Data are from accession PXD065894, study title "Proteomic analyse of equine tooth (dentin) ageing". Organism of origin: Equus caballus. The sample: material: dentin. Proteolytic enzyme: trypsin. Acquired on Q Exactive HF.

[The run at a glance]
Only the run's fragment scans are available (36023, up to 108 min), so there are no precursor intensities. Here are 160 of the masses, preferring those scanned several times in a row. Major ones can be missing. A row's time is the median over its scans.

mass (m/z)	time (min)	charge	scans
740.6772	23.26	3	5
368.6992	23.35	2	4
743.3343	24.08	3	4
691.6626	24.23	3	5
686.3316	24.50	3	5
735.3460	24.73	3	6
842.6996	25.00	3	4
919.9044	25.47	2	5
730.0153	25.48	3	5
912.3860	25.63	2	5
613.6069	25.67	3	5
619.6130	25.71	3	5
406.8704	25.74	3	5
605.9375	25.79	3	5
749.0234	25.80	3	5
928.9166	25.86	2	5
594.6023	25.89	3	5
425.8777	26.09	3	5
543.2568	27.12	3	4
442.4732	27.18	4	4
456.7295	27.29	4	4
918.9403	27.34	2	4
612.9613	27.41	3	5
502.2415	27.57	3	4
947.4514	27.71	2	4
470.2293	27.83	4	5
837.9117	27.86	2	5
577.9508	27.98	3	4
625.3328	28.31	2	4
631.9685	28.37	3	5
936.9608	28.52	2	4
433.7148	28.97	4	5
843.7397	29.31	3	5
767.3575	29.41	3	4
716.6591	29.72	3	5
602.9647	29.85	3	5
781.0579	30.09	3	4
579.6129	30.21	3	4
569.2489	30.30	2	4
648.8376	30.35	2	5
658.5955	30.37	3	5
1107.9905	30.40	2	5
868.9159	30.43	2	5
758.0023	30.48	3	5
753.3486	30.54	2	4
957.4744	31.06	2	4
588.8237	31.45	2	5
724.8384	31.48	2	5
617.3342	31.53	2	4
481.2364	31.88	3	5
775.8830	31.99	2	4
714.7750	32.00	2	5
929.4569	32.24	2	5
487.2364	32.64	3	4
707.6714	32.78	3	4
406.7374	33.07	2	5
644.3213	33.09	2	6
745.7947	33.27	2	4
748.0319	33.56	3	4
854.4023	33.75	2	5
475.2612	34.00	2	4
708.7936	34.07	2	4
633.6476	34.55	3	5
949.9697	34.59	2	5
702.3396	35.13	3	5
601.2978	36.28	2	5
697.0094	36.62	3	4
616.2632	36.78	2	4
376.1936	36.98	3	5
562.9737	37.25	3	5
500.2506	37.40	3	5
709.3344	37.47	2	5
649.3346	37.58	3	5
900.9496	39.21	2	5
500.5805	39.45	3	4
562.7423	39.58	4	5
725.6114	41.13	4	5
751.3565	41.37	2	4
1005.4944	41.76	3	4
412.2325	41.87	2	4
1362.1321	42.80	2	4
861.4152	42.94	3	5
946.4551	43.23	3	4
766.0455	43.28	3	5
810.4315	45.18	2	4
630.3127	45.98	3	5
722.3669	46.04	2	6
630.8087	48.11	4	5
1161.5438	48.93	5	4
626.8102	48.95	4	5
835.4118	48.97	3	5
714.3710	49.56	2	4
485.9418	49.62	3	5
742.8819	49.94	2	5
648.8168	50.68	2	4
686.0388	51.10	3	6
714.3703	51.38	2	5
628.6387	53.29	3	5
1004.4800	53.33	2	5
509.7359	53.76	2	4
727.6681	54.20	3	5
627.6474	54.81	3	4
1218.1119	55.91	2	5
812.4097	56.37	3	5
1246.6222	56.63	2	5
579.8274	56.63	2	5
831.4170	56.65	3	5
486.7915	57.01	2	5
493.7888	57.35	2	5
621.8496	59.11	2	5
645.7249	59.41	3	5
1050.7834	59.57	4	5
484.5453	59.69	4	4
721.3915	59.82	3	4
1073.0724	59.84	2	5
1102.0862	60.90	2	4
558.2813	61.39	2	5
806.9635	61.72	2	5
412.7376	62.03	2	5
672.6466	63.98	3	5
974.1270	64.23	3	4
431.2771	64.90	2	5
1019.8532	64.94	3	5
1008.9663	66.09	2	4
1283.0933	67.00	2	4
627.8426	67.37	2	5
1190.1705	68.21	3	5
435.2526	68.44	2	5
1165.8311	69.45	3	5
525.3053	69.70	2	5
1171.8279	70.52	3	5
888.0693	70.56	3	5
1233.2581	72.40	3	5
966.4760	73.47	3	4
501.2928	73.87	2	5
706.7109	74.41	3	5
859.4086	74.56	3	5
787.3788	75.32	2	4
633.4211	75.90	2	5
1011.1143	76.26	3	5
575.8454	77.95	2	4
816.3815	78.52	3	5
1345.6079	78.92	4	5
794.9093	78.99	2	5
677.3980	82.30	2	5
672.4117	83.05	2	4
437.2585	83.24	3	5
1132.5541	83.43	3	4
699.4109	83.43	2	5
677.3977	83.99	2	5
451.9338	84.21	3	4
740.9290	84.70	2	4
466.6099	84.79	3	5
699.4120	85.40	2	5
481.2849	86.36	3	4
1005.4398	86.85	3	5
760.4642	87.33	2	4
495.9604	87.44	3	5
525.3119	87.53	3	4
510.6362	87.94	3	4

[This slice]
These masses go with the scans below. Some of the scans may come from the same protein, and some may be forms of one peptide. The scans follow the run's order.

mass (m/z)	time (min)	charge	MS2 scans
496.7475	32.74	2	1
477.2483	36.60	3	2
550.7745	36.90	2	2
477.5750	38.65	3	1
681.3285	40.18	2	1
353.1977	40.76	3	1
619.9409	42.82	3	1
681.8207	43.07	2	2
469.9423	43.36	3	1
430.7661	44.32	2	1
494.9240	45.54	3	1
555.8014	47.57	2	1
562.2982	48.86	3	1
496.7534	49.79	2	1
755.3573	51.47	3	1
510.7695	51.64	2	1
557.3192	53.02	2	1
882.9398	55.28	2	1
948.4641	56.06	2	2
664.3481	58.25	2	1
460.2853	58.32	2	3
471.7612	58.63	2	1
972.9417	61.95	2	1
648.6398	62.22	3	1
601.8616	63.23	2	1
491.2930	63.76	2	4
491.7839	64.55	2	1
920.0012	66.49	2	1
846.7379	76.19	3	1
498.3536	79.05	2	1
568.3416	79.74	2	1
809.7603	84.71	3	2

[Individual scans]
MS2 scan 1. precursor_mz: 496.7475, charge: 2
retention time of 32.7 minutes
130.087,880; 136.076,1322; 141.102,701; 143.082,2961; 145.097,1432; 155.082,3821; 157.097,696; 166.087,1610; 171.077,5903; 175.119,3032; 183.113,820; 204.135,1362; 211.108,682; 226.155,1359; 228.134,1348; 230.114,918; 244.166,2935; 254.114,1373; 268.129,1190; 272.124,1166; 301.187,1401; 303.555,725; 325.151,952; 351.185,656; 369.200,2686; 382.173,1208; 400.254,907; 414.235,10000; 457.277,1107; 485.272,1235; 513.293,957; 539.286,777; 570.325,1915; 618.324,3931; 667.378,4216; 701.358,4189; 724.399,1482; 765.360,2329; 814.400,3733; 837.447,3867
Match: no confident match

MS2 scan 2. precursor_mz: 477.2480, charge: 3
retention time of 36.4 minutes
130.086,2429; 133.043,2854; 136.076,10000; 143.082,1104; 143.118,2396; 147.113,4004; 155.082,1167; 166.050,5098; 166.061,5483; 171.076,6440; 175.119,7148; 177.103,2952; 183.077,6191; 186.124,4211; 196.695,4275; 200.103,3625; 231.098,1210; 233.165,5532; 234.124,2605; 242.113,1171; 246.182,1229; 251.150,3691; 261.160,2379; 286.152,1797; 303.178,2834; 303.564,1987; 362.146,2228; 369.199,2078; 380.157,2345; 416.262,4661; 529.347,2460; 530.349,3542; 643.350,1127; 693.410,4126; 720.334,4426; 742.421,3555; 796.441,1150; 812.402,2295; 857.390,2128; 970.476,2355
Match: AQFILHDQAC(cam)VK
Confidence in the match: 99%
Could also be: n/a
Source protein: a variant or close relative of Complement C3 (C3, A0A9L0RG95)
Interpreted peaks: {"y1": 147.11, "y2": 246.18, "y6": 720.33, "y7": 857.39, "y8": 970.48, "b2": 200.10, "y1-NH3": 130.09, "b2-NH3": 183.08, "immonium C(cam)": 133.04}

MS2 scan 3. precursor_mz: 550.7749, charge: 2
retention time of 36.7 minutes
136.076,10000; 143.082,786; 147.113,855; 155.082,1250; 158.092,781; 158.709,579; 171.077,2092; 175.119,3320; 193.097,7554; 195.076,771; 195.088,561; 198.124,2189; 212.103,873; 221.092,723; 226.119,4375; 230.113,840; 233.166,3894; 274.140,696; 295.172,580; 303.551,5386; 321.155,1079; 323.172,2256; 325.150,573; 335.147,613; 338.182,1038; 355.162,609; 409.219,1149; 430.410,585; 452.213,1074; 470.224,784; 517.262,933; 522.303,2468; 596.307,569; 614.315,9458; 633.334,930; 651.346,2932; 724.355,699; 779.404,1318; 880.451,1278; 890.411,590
Match: GYTQQ(deam)LAYR
Confidence in the match: 98%
Could also be: n/a
Source protein: Complement C3 (C3, A0A9L0RG95)
Interpreted peaks: {"y1": 175.12, "y2": 338.18, "y3": 409.22, "y4": 522.30, "y5": 651.35, "y6": 779.40, "y7": 880.45, "b2": 221.09, "y1-NH3": 158.09, "y2-NH3": 321.16, "a2": 193.10, "internal TQ-H2O": 212.10, "internal TQ": 230.11, "immonium Y": 136.08}

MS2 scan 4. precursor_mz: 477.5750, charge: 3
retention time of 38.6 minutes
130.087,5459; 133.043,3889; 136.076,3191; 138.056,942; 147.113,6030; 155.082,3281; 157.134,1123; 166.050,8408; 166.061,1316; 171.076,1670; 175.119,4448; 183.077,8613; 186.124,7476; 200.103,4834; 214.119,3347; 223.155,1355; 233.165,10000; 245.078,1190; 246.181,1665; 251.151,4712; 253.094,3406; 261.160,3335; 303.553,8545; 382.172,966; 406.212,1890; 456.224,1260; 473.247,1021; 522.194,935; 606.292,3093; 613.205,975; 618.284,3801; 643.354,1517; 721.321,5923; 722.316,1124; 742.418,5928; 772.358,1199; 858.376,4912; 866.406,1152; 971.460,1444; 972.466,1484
Compared with scan 2, this peptide measures about 0.98 Da heavier. The peaks in common include that scan's b2, y1 and y2. Moved by the same mass: scan 2's y6 to 721.32, y7 to 858.38, y8 to 971.46.
Match: AQFILHDQ(deam)AC(cam)VK
Confidence in the match: 95%
Could also be: n/a
Source protein: a variant or close relative of Complement C3 (C3, A0A9L0RG95)
Interpreted peaks: {"y1": 147.11, "y2": 246.18, "y3": 406.21, "y5": 606.29, "y6": 721.32, "y7": 858.38, "y8": 971.46, "b2": 200.10, "y1-NH3": 130.09, "b2-NH3": 183.08, "immonium C(cam)": 133.04, "y8+i": 972.47}

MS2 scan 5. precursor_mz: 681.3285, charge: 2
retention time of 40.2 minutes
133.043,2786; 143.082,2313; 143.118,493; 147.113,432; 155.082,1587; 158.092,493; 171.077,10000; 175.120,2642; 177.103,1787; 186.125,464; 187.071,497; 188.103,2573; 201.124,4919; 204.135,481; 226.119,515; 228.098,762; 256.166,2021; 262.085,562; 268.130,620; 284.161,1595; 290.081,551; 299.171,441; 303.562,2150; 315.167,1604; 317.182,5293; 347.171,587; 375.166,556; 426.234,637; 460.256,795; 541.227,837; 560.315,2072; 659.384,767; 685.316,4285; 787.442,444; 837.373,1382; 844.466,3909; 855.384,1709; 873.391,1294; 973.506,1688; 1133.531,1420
Match: DIC(cam)EGQVNSLAR
Confidence in the match: 99%
Could also be: n/a
Source protein: Complement C3 (C3, A0A9L0RG95)
Interpreted peaks: {"y1": 175.12, "y5": 560.32, "y6": 659.38, "y7": 787.44, "y8": 844.47, "y9": 973.51, "y10": 1133.53, "y1-NH3": 158.09, "a2": 201.12, "internal NSL": 315.17, "immonium C(cam)": 133.04}

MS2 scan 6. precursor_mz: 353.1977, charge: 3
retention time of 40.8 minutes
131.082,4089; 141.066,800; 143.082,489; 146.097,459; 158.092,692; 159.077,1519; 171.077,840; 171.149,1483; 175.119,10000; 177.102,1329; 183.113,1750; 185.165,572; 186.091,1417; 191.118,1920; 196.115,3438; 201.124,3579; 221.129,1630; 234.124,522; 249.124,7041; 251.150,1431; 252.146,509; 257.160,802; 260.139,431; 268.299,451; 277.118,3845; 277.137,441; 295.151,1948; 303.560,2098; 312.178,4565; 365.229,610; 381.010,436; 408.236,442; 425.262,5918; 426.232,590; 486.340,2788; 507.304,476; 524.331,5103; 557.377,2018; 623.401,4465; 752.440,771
Match: GTFEVVLHR
Confidence in the match: 99%
Could also be: n/a
Source protein: Inter-alpha-trypsin inhibitor heavy chain H1 (ITIH1, A0A9L0S1S1)
Interpreted peaks: {"y1": 175.12, "y2": 312.18, "y3": 425.26, "y4": 524.33, "y5": 623.40, "y6": 752.44, "b2": 159.08, "y1-NH3": 158.09, "y2-NH3": 295.15, "y3-NH3": 408.24, "y4-NH3": 507.30, "b2-H2O": 141.07, "a2": 131.08, "internal TF-CO": 221.13, "internal TF": 249.12, "internal LH": 251.15, "internal FE": 277.12}

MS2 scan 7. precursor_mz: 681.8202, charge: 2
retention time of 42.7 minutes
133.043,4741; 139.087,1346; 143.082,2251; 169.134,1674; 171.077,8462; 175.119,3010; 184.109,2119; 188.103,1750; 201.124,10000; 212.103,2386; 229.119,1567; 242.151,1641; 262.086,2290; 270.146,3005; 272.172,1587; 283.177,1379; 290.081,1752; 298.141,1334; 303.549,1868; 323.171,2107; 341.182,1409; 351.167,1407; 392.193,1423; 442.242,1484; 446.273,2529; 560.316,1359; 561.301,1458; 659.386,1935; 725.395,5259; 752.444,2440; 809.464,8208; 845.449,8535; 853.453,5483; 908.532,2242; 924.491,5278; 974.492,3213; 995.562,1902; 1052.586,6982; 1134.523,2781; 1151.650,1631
Against scan 5, this peptide measures about 0.98 Da heavier. Recurring here: scan 5's y1, y5 and y6. Moved by the same mass: scan 5's y8 to 845.45, y9 to 974.49, y10 to 1134.52.
Match: DIC(cam)EGQ(deam)VNSLAR
Confidence in the match: 90%
Could also be: n/a
Source protein: Complement C3 (C3, A0A9L0RG95)
Interpreted peaks: {"y1": 175.12, "y4": 446.27, "y5": 560.32, "y6": 659.39, "y8": 845.45, "y9": 974.49, "y10": 1134.52, "b2": 229.12, "a2": 201.12, "immonium C(cam)": 133.04}

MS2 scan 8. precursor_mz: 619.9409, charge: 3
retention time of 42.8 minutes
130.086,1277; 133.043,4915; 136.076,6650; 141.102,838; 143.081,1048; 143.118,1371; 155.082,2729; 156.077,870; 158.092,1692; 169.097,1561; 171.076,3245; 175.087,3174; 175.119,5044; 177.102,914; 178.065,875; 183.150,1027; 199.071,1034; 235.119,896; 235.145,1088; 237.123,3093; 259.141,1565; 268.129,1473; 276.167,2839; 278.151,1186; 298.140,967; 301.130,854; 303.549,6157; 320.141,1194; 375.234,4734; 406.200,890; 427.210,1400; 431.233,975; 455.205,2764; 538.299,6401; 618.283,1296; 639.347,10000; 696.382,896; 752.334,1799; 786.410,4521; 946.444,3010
Match: GPYHPAEC(cam)C(cam)FTYVTR
Confidence in the match: 99%
Could also be: n/a
Source protein: C-C motif chemokine (F6PYM2)
Interpreted peaks: {"y1": 175.12, "y2": 276.17, "y3": 375.23, "y4": 538.30, "y5": 639.35, "y6": 786.41, "y7": 946.44, "b2": 155.08, "b4": 455.21, "b7": 752.33, "y1-NH3": 158.09, "y2-NH3": 259.14, "a4": 427.21, "internal PA-CO": 141.10, "internal PA": 169.10, "internal HP": 235.12, "internal PAE": 298.14, "internal YH": 301.13, "immonium C(cam)": 133.04, "immonium Y": 136.08}

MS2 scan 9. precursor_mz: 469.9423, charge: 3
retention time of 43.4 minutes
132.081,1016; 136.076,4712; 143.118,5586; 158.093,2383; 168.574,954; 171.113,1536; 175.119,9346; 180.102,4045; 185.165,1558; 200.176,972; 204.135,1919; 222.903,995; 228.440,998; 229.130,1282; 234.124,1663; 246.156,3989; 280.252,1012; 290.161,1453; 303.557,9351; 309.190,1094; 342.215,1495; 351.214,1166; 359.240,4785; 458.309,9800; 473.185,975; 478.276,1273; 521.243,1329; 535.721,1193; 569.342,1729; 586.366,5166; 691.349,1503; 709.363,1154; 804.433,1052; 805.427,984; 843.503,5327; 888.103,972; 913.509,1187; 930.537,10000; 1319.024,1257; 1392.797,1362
Match: VAGLHSGSLQVLAR
Confidence in the match: 99%
Could also be: n/a
Source protein: Nephronectin (NPNT, F6VPV6)
Interpreted peaks: {"y1": 175.12, "y2": 246.16, "y3": 359.24, "y4": 458.31, "y5": 586.37, "y8": 843.50, "y9": 930.54, "b2": 171.11, "b5": 478.28, "b8": 709.36, "y1-NH3": 158.09, "y2-NH3": 229.13, "y3-NH3": 342.22, "y5-NH3": 569.34, "y9-NH3": 913.51, "b8-H2O": 691.35, "b9-H2O": 804.43, "a2": 143.12}

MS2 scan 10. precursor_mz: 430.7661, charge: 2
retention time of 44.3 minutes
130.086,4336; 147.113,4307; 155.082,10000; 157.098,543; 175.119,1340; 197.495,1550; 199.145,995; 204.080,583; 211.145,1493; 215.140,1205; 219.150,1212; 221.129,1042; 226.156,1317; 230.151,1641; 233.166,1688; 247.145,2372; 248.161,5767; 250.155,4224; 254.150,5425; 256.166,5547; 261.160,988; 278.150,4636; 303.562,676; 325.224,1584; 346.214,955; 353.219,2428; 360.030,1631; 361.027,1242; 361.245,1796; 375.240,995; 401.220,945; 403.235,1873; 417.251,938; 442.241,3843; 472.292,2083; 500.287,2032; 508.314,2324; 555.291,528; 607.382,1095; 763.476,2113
Match: PGVVFITK
Confidence in the match: 99%
Could also be: n/a
Source protein: C-C motif chemokine (F6PYM2)
Interpreted peaks: {"y1": 147.11, "y2": 248.16, "y3": 361.25, "y4": 508.31, "y5": 607.38, "y7": 763.48, "b2": 155.08, "b3": 254.15, "b4": 353.22, "b5": 500.29, "y1-NH3": 130.09, "y2-H2O": 230.15, "a3": 226.16, "a4": 325.22, "a5": 472.29, "internal GV": 157.10, "internal VV": 199.15, "internal IT": 215.14, "internal VF-CO": 219.15, "internal FI-CO": 233.17, "internal VF": 247.15, "internal GVV": 256.17, "internal FI": 261.16, "internal VVF": 346.21, "internal GVVF": 403.24}

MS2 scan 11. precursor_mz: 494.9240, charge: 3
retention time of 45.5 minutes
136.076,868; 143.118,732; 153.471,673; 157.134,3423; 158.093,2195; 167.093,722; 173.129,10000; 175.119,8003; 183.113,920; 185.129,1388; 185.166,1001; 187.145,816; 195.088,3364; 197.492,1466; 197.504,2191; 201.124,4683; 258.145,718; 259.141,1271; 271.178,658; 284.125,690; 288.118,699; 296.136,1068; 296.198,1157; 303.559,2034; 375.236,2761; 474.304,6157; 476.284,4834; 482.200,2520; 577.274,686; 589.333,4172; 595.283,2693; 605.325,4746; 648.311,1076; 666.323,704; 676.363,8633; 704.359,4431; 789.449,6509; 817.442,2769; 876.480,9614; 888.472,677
Match: GHTGEIALDDVSLR
Confidence in the match: 99%
Could also be: n/a
Source protein: Nephronectin (NPNT, F6VPV6)
Interpreted peaks: {"y1": 175.12, "y3": 375.24, "y4": 474.30, "y5": 589.33, "y6": 704.36, "y7": 817.44, "y8": 888.47, "b2": 195.09, "b3": 296.14, "b5": 482.20, "b6": 595.28, "b7": 666.32, "y1-NH3": 158.09, "y2-NH3": 271.18, "b6-H2O": 577.27, "b7-H2O": 648.31, "a2": 167.09, "internal TGE": 288.12}

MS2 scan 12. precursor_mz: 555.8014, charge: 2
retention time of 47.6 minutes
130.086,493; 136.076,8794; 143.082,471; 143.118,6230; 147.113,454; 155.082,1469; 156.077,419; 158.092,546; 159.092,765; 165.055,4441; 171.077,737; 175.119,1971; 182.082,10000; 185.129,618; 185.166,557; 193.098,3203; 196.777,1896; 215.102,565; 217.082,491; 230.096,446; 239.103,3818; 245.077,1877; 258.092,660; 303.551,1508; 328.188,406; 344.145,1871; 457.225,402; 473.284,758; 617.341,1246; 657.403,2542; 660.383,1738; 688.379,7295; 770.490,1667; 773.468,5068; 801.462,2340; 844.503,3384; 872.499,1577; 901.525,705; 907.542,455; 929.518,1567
Match: RPYTVAIAGY
Confidence in the match: 99%
Could also be: n/a
Source protein: a variant or close relative of Complement C3 (C3, A0A9L0RG95)
Interpreted peaks: {"y1": 182.08, "y2": 239.10, "b5": 617.34, "b6": 688.38, "b7": 801.46, "b8": 872.50, "b9": 929.52, "a6": 660.38, "a7": 773.47, "a8": 844.50, "a9": 901.53, "internal AI": 185.13, "immonium Y": 136.08}

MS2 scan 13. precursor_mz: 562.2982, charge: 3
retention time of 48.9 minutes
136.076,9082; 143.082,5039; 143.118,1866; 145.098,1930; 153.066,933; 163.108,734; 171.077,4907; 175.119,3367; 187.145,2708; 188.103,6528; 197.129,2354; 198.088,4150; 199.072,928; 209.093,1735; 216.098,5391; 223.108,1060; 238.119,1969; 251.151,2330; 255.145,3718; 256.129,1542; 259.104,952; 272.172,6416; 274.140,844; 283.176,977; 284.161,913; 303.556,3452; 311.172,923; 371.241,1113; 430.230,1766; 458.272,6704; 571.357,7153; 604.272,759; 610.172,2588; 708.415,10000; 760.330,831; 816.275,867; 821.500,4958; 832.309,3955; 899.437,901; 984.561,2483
Match: NTLGGSGNYLHLSVPR
Confidence in the match: 99%
Could also be: n/a
Source protein: Complement C3 (C3, A0A9L0RG95)
Interpreted peaks: {"y1": 175.12, "y2": 272.17, "y3": 371.24, "y4": 458.27, "y5": 571.36, "y6": 708.42, "y7": 821.50, "y8": 984.56, "b2": 216.10, "y2-NH3": 255.15, "b2-H2O": 198.09, "b2-NH3": 199.07, "b3-H2O": 311.17, "a2": 188.10, "internal VP": 197.13, "internal LH": 251.15, "internal SGN": 259.10, "internal SVP": 284.16, "immonium Y": 136.08}

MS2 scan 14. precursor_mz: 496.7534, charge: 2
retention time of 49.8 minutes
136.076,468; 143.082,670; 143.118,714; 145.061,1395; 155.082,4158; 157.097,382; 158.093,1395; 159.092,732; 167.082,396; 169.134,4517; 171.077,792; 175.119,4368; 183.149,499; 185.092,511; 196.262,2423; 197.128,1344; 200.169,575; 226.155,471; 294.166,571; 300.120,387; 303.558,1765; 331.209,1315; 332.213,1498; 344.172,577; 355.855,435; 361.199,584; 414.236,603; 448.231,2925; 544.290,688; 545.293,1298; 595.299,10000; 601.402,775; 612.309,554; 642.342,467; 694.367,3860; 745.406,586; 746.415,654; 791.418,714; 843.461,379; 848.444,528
Match: SGGPVFSWR
Confidence in the match: 99%
Could also be: n/a
Source protein: Inter-alpha-trypsin inhibitor heavy chain H1 (ITIH1, A0A9L0S1S1)
Interpreted peaks: {"y1": 175.12, "y2": 361.20, "y3": 448.23, "y4": 595.30, "y5": 694.37, "y6": 791.42, "y7": 848.44, "b2": 145.06, "y1-NH3": 158.09, "y2-NH3": 344.17, "internal GP": 155.08, "internal PV-CO": 169.13, "internal PV": 197.13, "immonium W": 159.09}

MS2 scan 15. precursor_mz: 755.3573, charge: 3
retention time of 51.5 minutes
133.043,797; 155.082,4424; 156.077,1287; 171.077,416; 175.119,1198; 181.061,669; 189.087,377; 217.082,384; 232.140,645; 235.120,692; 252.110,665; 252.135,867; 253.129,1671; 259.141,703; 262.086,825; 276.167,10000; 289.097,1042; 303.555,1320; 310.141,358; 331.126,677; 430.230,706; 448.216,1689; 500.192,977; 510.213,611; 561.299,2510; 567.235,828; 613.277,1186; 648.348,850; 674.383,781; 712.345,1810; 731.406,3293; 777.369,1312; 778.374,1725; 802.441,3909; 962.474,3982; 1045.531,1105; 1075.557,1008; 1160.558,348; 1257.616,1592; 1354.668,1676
Match: TM(ox)HNLVSENM(ox)LC(cam)AGILGDTR
Confidence in the match: 98%
Could also be: n/a
Source protein: Vitamin K-dependent protein C (PROC, A0A5F5PZL5)
Interpreted peaks: {"y1": 175.12, "y2": 276.17, "y4": 448.22, "y5": 561.30, "y6": 674.38, "y7": 731.41, "y8": 802.44, "y9": 962.47, "y10": 1075.56, "b4": 500.19, "b5": 613.28, "b6": 712.35, "y2-NH3": 259.14, "b6-CH4SO": 648.35, "internal SE-CO": 189.09, "internal SE": 217.08, "internal HN": 252.11, "internal NM(ox)": 262.09, "internal C(cam)AG": 289.10, "internal SEN": 331.13, "immonium C(cam)": 133.04}

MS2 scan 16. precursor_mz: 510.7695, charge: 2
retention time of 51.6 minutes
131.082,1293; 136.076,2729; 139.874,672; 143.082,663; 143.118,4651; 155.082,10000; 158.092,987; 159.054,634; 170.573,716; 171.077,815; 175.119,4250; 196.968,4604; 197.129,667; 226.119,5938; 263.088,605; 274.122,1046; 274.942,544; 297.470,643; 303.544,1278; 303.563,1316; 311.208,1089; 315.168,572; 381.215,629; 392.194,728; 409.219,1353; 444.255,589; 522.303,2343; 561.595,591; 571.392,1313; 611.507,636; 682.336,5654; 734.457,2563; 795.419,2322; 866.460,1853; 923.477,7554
Match: PGALC(cam)LSFR
Confidence in the match: 99%
Could also be: n/a
Source protein: Nephronectin (NPNT, F6VPV6)
Interpreted peaks: {"y1": 175.12, "y3": 409.22, "y4": 522.30, "y5": 682.34, "y6": 795.42, "y7": 866.46, "y8": 923.48, "b2": 155.08, "b3": 226.12, "y1-NH3": 158.09, "y3-NH3": 392.19, "internal LC(cam)": 274.12}

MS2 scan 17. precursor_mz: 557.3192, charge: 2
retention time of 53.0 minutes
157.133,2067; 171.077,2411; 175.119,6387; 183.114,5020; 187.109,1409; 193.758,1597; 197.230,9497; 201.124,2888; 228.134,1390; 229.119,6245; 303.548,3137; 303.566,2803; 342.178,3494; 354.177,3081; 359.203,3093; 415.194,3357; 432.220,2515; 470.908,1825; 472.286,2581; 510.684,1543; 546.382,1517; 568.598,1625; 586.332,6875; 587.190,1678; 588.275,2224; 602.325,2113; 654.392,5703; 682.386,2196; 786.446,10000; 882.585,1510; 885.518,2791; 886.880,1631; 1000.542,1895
Match: LDVSINLPSR
Confidence in the match: 99%
Could also be: n/a
Source protein: Complement C3 (C3, A0A9L0RG95)
Interpreted peaks: {"y1": 175.12, "y3": 359.20, "y4": 472.29, "y5": 586.33, "y7": 786.45, "y8": 885.52, "y9": 1000.54, "b2": 229.12, "y3-NH3": 342.18, "y6-NH3": 682.39, "a2": 201.12, "internal VS": 187.11, "internal IN": 228.13}

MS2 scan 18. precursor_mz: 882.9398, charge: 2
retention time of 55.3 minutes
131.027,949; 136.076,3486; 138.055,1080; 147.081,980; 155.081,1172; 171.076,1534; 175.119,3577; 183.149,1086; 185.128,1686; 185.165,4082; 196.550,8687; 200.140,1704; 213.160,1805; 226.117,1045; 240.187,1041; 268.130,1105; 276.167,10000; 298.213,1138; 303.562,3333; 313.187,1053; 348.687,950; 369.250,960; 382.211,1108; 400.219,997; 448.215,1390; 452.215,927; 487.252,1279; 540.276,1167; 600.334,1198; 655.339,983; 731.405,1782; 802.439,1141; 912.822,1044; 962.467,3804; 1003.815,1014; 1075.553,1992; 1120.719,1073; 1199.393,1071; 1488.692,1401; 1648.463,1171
Compared with scan 15, the neutral mass is about 499.19 Da lighter. Shared peaks include scan 15's y1, y2, y4, y7, y8, y9 and y10. Shifted by that mass: scan 15's b6 to 213.16 (b2 here).
Match: LVSENM(ox)LC(cam)AGILGDTR
Confidence in the match: 99%
Could also be: n/a
Source protein: Vitamin K-dependent protein C (PROC, A0A5F5PZL5)
Interpreted peaks: {"y1": 175.12, "y2": 276.17, "y4": 448.22, "y7": 731.41, "y8": 802.44, "y9": 962.47, "y10": 1075.55, "b2": 213.16, "a2": 185.17}

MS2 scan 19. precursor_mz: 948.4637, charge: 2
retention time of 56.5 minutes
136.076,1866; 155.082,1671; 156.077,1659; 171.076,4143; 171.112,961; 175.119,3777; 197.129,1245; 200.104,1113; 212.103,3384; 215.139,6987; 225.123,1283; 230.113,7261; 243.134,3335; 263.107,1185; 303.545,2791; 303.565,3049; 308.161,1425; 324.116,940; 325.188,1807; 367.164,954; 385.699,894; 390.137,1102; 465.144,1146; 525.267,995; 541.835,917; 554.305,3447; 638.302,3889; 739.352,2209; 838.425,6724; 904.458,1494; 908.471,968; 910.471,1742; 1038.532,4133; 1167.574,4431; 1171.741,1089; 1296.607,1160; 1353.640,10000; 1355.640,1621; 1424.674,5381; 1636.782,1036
Match: ELTQAGQ(deam)ETVVTGWGYR
Confidence in the match: 99%
Could also be: n/a
Source protein: Vitamin K-dependent protein C (PROC, A0A5F5PZL5)
Interpreted peaks: {"y1": 175.12, "y5": 638.30, "y6": 739.35, "y7": 838.43, "y9": 1038.53, "y10": 1167.57, "y11": 1296.61, "y12": 1353.64, "y13": 1424.67, "b2": 243.13, "b2-H2O": 225.12, "b5-H2O": 525.27, "a2": 215.14, "internal QA": 200.10, "internal TQ-H2O": 212.10, "internal TQ": 230.11, "immonium Y": 136.08}

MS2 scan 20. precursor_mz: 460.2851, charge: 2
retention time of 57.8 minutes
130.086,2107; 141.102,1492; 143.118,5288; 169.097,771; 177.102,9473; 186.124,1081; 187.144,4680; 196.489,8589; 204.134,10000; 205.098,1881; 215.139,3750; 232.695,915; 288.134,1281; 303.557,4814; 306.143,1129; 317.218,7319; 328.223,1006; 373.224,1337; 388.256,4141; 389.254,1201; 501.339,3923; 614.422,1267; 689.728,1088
Match: AYALALLGK
Confidence in the match: 98%
Could also be: n/a
Source protein: Complement C3 (C3, Q2UVX4, Bos taurus), a common contaminant
Interpreted peaks: {"y2": 204.13, "y3": 317.22, "y5": 501.34, "y6": 614.42, "b3": 306.14, "y1-NH3": 130.09, "y2-H2O": 186.12, "b3-H2O": 288.13}

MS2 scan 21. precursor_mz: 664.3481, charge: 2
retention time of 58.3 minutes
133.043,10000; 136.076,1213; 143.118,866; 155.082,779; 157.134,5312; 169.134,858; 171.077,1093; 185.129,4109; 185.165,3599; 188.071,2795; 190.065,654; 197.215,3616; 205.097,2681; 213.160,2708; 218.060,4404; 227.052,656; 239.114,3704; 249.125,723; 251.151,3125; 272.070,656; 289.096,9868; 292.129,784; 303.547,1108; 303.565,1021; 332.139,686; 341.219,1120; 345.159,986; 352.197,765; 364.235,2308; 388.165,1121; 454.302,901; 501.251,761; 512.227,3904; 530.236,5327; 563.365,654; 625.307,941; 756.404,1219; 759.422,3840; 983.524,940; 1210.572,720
Match: LAC(cam)GAVLIHTSW
Confidence in the match: 99%
Could also be: n/a
Source protein: Vitamin K-dependent protein C (PROC, A0A5F5PZL5)
Interpreted peaks: {"y1": 205.10, "y2": 292.13, "y4": 530.24, "y6": 756.40, "y9": 983.52, "b2": 185.13, "b3": 345.16, "y4-H2O": 512.23, "y5-H2O": 625.31, "a2": 157.13, "internal AC(cam)G": 289.10, "internal GAVL": 341.22, "internal IHT": 352.20, "internal LIH": 364.24, "internal C(cam)GAV": 388.17, "immonium C(cam)": 133.04}

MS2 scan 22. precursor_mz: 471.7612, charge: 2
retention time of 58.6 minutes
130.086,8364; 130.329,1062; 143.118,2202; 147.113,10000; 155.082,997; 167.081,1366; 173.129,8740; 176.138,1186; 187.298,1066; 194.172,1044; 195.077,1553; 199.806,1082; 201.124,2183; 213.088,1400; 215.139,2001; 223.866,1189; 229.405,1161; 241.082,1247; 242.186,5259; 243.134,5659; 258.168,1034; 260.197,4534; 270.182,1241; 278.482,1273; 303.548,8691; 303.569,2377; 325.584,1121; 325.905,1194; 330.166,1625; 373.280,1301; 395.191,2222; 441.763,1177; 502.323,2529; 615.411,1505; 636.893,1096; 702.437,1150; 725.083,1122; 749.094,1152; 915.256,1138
Match: (pyro)-QESLELIK
Confidence in the match: 99%
Could also be: n/a
Source protein: Complement C3 (C3, A0A9L0RG95)
Interpreted peaks: {"y1": 147.11, "y2": 260.20, "y3": 373.28, "y4": 502.32, "y5": 615.41, "y6": 702.44, "b2": 241.08, "y1-NH3": 130.09, "y2-H2O": 242.19, "a2": 213.09, "internal ESL": 330.17}

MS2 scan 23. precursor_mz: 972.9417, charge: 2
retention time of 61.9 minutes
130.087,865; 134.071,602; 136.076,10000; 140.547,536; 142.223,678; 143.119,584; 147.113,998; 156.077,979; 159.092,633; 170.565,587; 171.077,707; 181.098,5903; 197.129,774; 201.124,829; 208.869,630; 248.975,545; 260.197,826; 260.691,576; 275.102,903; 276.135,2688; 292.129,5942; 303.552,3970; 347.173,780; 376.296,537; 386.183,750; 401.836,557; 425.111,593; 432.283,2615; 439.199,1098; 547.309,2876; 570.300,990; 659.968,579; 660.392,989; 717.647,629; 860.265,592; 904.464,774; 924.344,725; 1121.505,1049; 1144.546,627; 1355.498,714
Match: YQFQAWGEC(cam)DLN(deam)TALK
Confidence in the match: 99%
Could also be: n/a
Source protein: Pleiotrophin (PTN, A0A3Q2H233)
Interpreted peaks: {"y1": 147.11, "y2": 260.20, "y4": 432.28, "y5": 547.31, "y6": 660.39, "y10": 1121.51, "b2": 292.13, "b3": 439.20, "y1-NH3": 130.09, "b2-NH3": 275.10, "internal QF": 276.14, "internal FQA": 347.17, "internal QAW": 386.18, "immonium Y": 136.08, "immonium W": 159.09}

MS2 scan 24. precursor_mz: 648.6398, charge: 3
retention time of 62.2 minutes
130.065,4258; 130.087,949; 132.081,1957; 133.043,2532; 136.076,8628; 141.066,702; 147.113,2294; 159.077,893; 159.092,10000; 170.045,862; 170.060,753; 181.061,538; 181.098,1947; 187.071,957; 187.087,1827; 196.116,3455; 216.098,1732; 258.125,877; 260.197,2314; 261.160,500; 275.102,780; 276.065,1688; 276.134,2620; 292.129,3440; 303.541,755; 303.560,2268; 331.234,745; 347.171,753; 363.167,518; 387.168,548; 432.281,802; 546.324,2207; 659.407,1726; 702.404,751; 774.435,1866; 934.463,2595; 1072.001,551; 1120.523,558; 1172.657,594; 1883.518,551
Against scan 23, this peptide measures about 0.97 Da lighter. The peaks in common include that scan's b2, y1, y2 and y4. Shifted by that mass: that scan's y5 to 546.32, y6 to 659.41, y10 to 1120.52.
Match: YQFQAWGEC(cam)DLNTALK
Confidence in the match: 99%
Could also be: n/a
Source protein: Pleiotrophin (PTN, A0A3Q2H233)
Interpreted peaks: {"y1": 147.11, "y2": 260.20, "y3": 331.23, "y4": 432.28, "y5": 546.32, "y6": 659.41, "y7": 774.44, "y8": 934.46, "y10": 1120.52, "b2": 292.13, "y1-NH3": 130.09, "b2-NH3": 275.10, "internal GE-CO": 159.08, "internal GE": 187.07, "internal NT": 216.10, "internal AW": 258.13, "internal C(cam)D": 276.07, "internal QF": 276.13, "internal FQA": 347.17, "immonium C(cam)": 133.04, "immonium Y": 136.08, "immonium W": 159.09}

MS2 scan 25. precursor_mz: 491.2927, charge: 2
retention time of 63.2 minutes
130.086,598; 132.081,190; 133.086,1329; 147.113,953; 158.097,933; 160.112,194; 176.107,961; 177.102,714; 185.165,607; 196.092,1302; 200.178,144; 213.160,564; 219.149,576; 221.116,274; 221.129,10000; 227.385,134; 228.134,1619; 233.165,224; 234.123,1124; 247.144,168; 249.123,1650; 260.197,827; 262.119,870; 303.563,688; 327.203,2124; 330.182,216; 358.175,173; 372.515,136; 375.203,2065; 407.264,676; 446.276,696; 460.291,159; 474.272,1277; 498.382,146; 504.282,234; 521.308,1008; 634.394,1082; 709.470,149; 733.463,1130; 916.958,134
Match: TFVLNFIK
Confidence in the match: 99%
Could also be: n/a
Source protein: Vitamin K-dependent protein C (PROC, A0A5F5PZL5)
Interpreted peaks: {"y1": 147.11, "y2": 260.20, "y3": 407.26, "y4": 521.31, "y5": 634.39, "y6": 733.46, "b2": 249.12, "y1-NH3": 130.09, "y4-NH3": 504.28, "b3-H2O": 330.18, "a2": 221.13, "internal VL-CO": 185.17, "internal VL": 213.16, "internal FV-CO": 219.15, "internal LN": 228.13, "internal NF-CO": 234.12, "internal FV": 247.14, "internal NF": 262.12, "internal VLN": 327.20, "internal LNF": 375.20, "internal FVLN": 474.27}

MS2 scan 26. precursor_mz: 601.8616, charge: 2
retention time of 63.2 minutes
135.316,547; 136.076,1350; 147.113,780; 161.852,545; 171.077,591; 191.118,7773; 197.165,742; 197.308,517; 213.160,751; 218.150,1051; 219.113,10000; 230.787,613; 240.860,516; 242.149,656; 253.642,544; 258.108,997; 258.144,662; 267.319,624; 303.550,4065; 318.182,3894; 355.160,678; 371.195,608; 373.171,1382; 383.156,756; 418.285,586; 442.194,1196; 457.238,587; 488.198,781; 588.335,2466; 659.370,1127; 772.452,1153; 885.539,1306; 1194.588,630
Match: AFVLIALQEAK
Confidence in the match: 99%
Could also be: n/a
Source protein: Complement C3 (C3, A0A9L0RG95)
Interpreted peaks: {"y1": 147.11, "y2": 218.15, "y5": 588.34, "y6": 659.37, "y7": 772.45, "y8": 885.54, "b2": 219.11, "b3": 318.18, "y4-H2O": 457.24, "a2": 191.12, "internal VL": 213.16, "internal LQ": 242.15, "internal QE": 258.11, "internal LQE": 371.20}

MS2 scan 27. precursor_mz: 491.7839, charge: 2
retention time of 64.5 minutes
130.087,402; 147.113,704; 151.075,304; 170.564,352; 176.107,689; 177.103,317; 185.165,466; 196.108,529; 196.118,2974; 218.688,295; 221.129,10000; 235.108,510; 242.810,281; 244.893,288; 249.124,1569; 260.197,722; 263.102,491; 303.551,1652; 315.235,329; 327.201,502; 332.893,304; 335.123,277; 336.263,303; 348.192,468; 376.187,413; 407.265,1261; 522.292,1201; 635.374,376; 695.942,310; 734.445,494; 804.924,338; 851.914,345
Relative to scan 25, this peptide measures about 0.98 Da heavier. Shared peaks include that scan's b2, y1, y2 and y3. Moved by the same mass: scan 25's y4 to 522.29, y5 to 635.37, y6 to 734.45.
Match: TFVLN(deam)FIK
Confidence in the match: 99%
Could also be: n/a
Source protein: Vitamin K-dependent protein C (PROC, A0A5F5PZL5)
Interpreted peaks: {"y1": 147.11, "y2": 260.20, "y3": 407.27, "y4": 522.29, "y5": 635.37, "y6": 734.45, "b2": 249.12, "b3": 348.19, "y1-NH3": 130.09, "a2": 221.13, "internal N(deam)F-CO": 235.11, "internal N(deam)F": 263.10, "internal LN(deam)F": 376.19}

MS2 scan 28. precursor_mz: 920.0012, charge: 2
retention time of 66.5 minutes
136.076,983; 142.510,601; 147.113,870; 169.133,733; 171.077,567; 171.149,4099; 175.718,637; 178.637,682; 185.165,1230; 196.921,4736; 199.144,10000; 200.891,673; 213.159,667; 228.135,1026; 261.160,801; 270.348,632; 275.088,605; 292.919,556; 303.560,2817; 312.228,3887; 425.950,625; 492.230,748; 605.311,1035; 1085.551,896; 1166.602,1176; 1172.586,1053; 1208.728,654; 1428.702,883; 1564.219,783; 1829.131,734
Match: VVLVGAQSGYLFIQ(deam)TDK
Confidence in the match: 95%
Could also be: n/a
Source protein: Complement C3 (C3, A0A9L0RG95)
Interpreted peaks: {"y1": 147.11, "y4": 492.23, "y5": 605.31, "y9": 1085.55, "y10": 1172.59, "y13": 1428.70, "b2": 199.14, "b3": 312.23, "a2": 171.15, "internal VL-CO": 185.17, "internal VL": 213.16, "internal VGA": 228.14, "internal LF": 261.16, "immonium Y": 136.08}

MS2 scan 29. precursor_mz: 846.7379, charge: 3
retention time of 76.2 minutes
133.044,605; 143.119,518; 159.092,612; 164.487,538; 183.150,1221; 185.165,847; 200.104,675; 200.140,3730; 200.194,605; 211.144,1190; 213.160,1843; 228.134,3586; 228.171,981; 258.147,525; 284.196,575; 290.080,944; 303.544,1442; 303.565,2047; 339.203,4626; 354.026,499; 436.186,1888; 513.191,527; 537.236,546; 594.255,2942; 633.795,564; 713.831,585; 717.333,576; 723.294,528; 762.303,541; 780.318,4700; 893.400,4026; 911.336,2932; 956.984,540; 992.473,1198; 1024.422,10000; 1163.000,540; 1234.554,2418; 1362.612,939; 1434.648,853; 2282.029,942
Match: C(pyrocam)YPHPGSELPLQALVLGEGTC(cam)EK
Confidence in the match: 65%
Could also be: n/a
Source protein: Insulin-like growth factor-binding protein 2 (IGFBP2, A0A3Q2HNV2), if the peptide is right
Interpreted peaks: {"y3": 436.19, "y4": 537.24, "y5": 594.26, "y6": 723.29, "y7": 780.32, "y8": 893.40, "y9": 992.47, "b8": 911.34, "b9": 1024.42, "b11": 1234.55, "b12": 1362.61, "b13(2+)": 717.33, "y2-H2O": 258.15, "y7-H2O": 762.30, "internal LP-CO": 183.15, "internal LV-CO": 185.17, "internal QA": 200.10, "internal LP": 211.14, "internal LV": 213.16, "internal ALV": 284.20, "internal C(cam)E": 290.08, "internal PLQ": 339.20, "immonium C(cam)": 133.04}

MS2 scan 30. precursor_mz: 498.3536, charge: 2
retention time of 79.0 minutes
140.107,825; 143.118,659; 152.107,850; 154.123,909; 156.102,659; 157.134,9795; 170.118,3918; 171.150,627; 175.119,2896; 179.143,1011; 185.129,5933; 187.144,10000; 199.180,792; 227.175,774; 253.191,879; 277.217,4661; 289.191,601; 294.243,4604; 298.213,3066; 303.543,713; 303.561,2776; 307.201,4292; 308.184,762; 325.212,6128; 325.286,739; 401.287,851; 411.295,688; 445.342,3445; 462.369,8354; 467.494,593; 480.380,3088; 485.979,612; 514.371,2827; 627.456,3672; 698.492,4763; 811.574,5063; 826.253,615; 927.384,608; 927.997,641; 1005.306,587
Match: ALLALLLLR
Confidence in the match: 99%
Could also be: n/a
Source protein: Complement C3 (C3, A0A9L0RG95)
Interpreted peaks: {"y1": 175.12, "y3": 401.29, "y4": 514.37, "y5": 627.46, "y6": 698.49, "y7": 811.57, "b2": 185.13, "b3": 298.21, "a2": 157.13, "internal LLAL": 411.30}

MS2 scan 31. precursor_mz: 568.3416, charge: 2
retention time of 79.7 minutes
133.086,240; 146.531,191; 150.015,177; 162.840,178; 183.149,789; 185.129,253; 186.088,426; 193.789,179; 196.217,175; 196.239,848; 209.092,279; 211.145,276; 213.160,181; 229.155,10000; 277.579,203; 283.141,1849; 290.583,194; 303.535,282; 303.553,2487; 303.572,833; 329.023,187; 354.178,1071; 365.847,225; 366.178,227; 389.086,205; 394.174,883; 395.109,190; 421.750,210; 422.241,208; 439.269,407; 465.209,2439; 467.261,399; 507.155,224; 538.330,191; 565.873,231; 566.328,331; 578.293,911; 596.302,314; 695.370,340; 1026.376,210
Match: EPGQALVVLPL
Confidence in the match: 80%
Could also be: n/a
Source protein: Complement C3 (C3, A0A9L0RG95), if the peptide is right
Interpreted peaks: {"y2": 229.16, "b6": 596.30, "b7": 695.37, "y2-H2O": 211.15, "b2-H2O": 209.09, "b4-H2O": 394.17, "b5-H2O": 465.21, "b6-H2O": 578.29, "internal AL": 185.13, "internal GQ": 186.09, "internal LV": 213.16, "internal PGQ": 283.14, "internal PGQA": 354.18, "internal PGQAL": 467.26, "internal PGQALV": 566.33}

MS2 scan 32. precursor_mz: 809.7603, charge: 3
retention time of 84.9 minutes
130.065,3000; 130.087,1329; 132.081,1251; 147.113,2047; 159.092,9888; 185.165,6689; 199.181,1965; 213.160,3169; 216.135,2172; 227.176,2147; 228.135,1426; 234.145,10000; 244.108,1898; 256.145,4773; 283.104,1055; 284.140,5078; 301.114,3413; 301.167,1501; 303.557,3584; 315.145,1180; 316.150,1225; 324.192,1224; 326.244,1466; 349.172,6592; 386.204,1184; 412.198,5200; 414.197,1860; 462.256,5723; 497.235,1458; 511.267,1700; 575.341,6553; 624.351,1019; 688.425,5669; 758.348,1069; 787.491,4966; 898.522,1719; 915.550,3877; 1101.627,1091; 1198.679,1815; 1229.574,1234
Match: LVN(deam)GQLTGWGDSPWQVILLDSK
Confidence in the match: 75%
Could also be: LVNGQ(deam)LTGWGDSPWQVILLDSK, 10%
The site of the modification is ambiguous.
Source protein: Vitamin K-dependent protein C (PROC, A0A5F5PZL5)
Interpreted peaks, assuming the first: {"y1": 147.11, "y2": 234.15, "y3": 349.17, "y4": 462.26, "y5": 575.34, "y6": 688.43, "y7": 787.49, "y8": 915.55, "y9": 1101.63, "y10": 1198.68, "b2": 213.16, "b12": 1229.57, "y1-NH3": 130.09, "y2-H2O": 216.14, "y8-NH3": 898.52, "a2": 185.17, "internal IL-CO": 199.18, "internal IL": 227.18, "internal QV": 228.14, "internal GW": 244.11, "internal PW-CO": 256.15, "internal PW": 284.14, "internal N(deam)GQ": 301.11, "internal WQ": 315.15, "internal LDS": 316.15, "internal VIL": 326.24, "internal PWQ": 412.20, "internal N(deam)GQL": 414.20, "internal PWQV": 511.27, "internal PWQVI": 624.35, "immonium W": 159.09}

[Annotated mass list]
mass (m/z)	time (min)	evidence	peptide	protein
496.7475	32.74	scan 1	no label	-
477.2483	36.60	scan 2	AQFILHDQAC(cam)VK	a variant or close relative of Complement C3 (A0A9L0RG95)
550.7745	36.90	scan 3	GYTQQ(deam)LAYR	Complement C3 (A0A9L0RG95)
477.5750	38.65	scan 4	AQFILHDQ(deam)AC(cam)VK	a variant or close relative of Complement C3 (A0A9L0RG95)
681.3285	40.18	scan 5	DIC(cam)EGQVNSLAR	Complement C3 (A0A9L0RG95)
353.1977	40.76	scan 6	GTFEVVLHR	ITIH1
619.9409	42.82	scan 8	GPYHPAEC(cam)C(cam)FTYVTR	C-C motif chemokine (F6PYM2)
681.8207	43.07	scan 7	DIC(cam)EGQ(deam)VNSLAR	Complement C3 (A0A9L0RG95)
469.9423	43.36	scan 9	VAGLHSGSLQVLAR	NPNT
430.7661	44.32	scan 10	PGVVFITK	C-C motif chemokine (F6PYM2)
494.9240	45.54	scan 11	GHTGEIALDDVSLR	NPNT
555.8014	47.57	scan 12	RPYTVAIAGY	a variant or close relative of Complement C3 (A0A9L0RG95)
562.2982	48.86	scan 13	NTLGGSGNYLHLSVPR	Complement C3 (A0A9L0RG95)
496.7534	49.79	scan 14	SGGPVFSWR	ITIH1
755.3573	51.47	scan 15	TM(ox)HNLVSENM(ox)LC(cam)AGILGDTR	PROC
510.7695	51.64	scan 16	PGALC(cam)LSFR	NPNT
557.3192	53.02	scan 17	LDVSINLPSR	Complement C3 (A0A9L0RG95)
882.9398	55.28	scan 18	LVSENM(ox)LC(cam)AGILGDTR	PROC
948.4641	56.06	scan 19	ELTQAGQ(deam)ETVVTGWGYR	PROC
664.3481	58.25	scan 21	LAC(cam)GAVLIHTSW	PROC
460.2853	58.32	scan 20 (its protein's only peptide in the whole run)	AYALALLGK	C3 of Bos taurus, a contaminant (rests on one peptide)
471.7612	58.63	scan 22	(pyro)-QESLELIK	Complement C3 (A0A9L0RG95)
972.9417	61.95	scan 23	YQFQAWGEC(cam)DLN(deam)TALK	PTN
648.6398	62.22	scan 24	YQFQAWGEC(cam)DLNTALK	PTN
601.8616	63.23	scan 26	AFVLIALQEAK	Complement C3 (A0A9L0RG95)
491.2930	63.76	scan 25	TFVLNFIK	PROC
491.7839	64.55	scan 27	TFVLN(deam)FIK	PROC
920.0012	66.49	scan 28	VVLVGAQSGYLFIQ(deam)TDK	Complement C3 (A0A9L0RG95)
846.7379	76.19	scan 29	C(pyrocam)YPHPGSELPLQALVLGEGTC(cam)EK (uncertain)	IGFBP2, if the peptide is right
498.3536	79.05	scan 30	ALLALLLLR	Complement C3 (A0A9L0RG95)
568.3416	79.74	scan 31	EPGQALVVLPL (uncertain)	Complement C3 (A0A9L0RG95), if the peptide is right
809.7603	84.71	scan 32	LVN(deam)GQLTGWGDSPWQVILLDSK (site uncertain)	PROC

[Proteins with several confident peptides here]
- Scans 2, 3, 4, 5, 7, 12, 13, 17, 22, 26, 28 and 30: 10 peptides of Complement C3 (C3, A0A9L0RG95) or of its close relatives. Scan 31 may belong here too.
- Scans 6 and 14: 2 peptides of Inter-alpha-trypsin inhibitor heavy chain H1 (ITIH1, A0A9L0S1S1). These scans cover residues 756-764 and 792-800 of its 908 residues.
- Scans 8 and 10: 2 peptides of C-C motif chemokine (F6PYM2). These scans cover residues 77-91 and 111-118 of its 142 residues.
- Scans 9, 11 and 16: 3 peptides of Nephronectin (NPNT, F6VPV6). These scans cover residues 526-534, 537-550 and 592-605 of its 618 residues.
- Scans 15, 18, 19, 21, 25, 27 and 32: 6 peptides of Vitamin K-dependent protein C (PROC, A0A5F5PZL5). These scans cover residues 436-457, 460-471, 553-569, 577-584 and 596-615 of its 681 residues.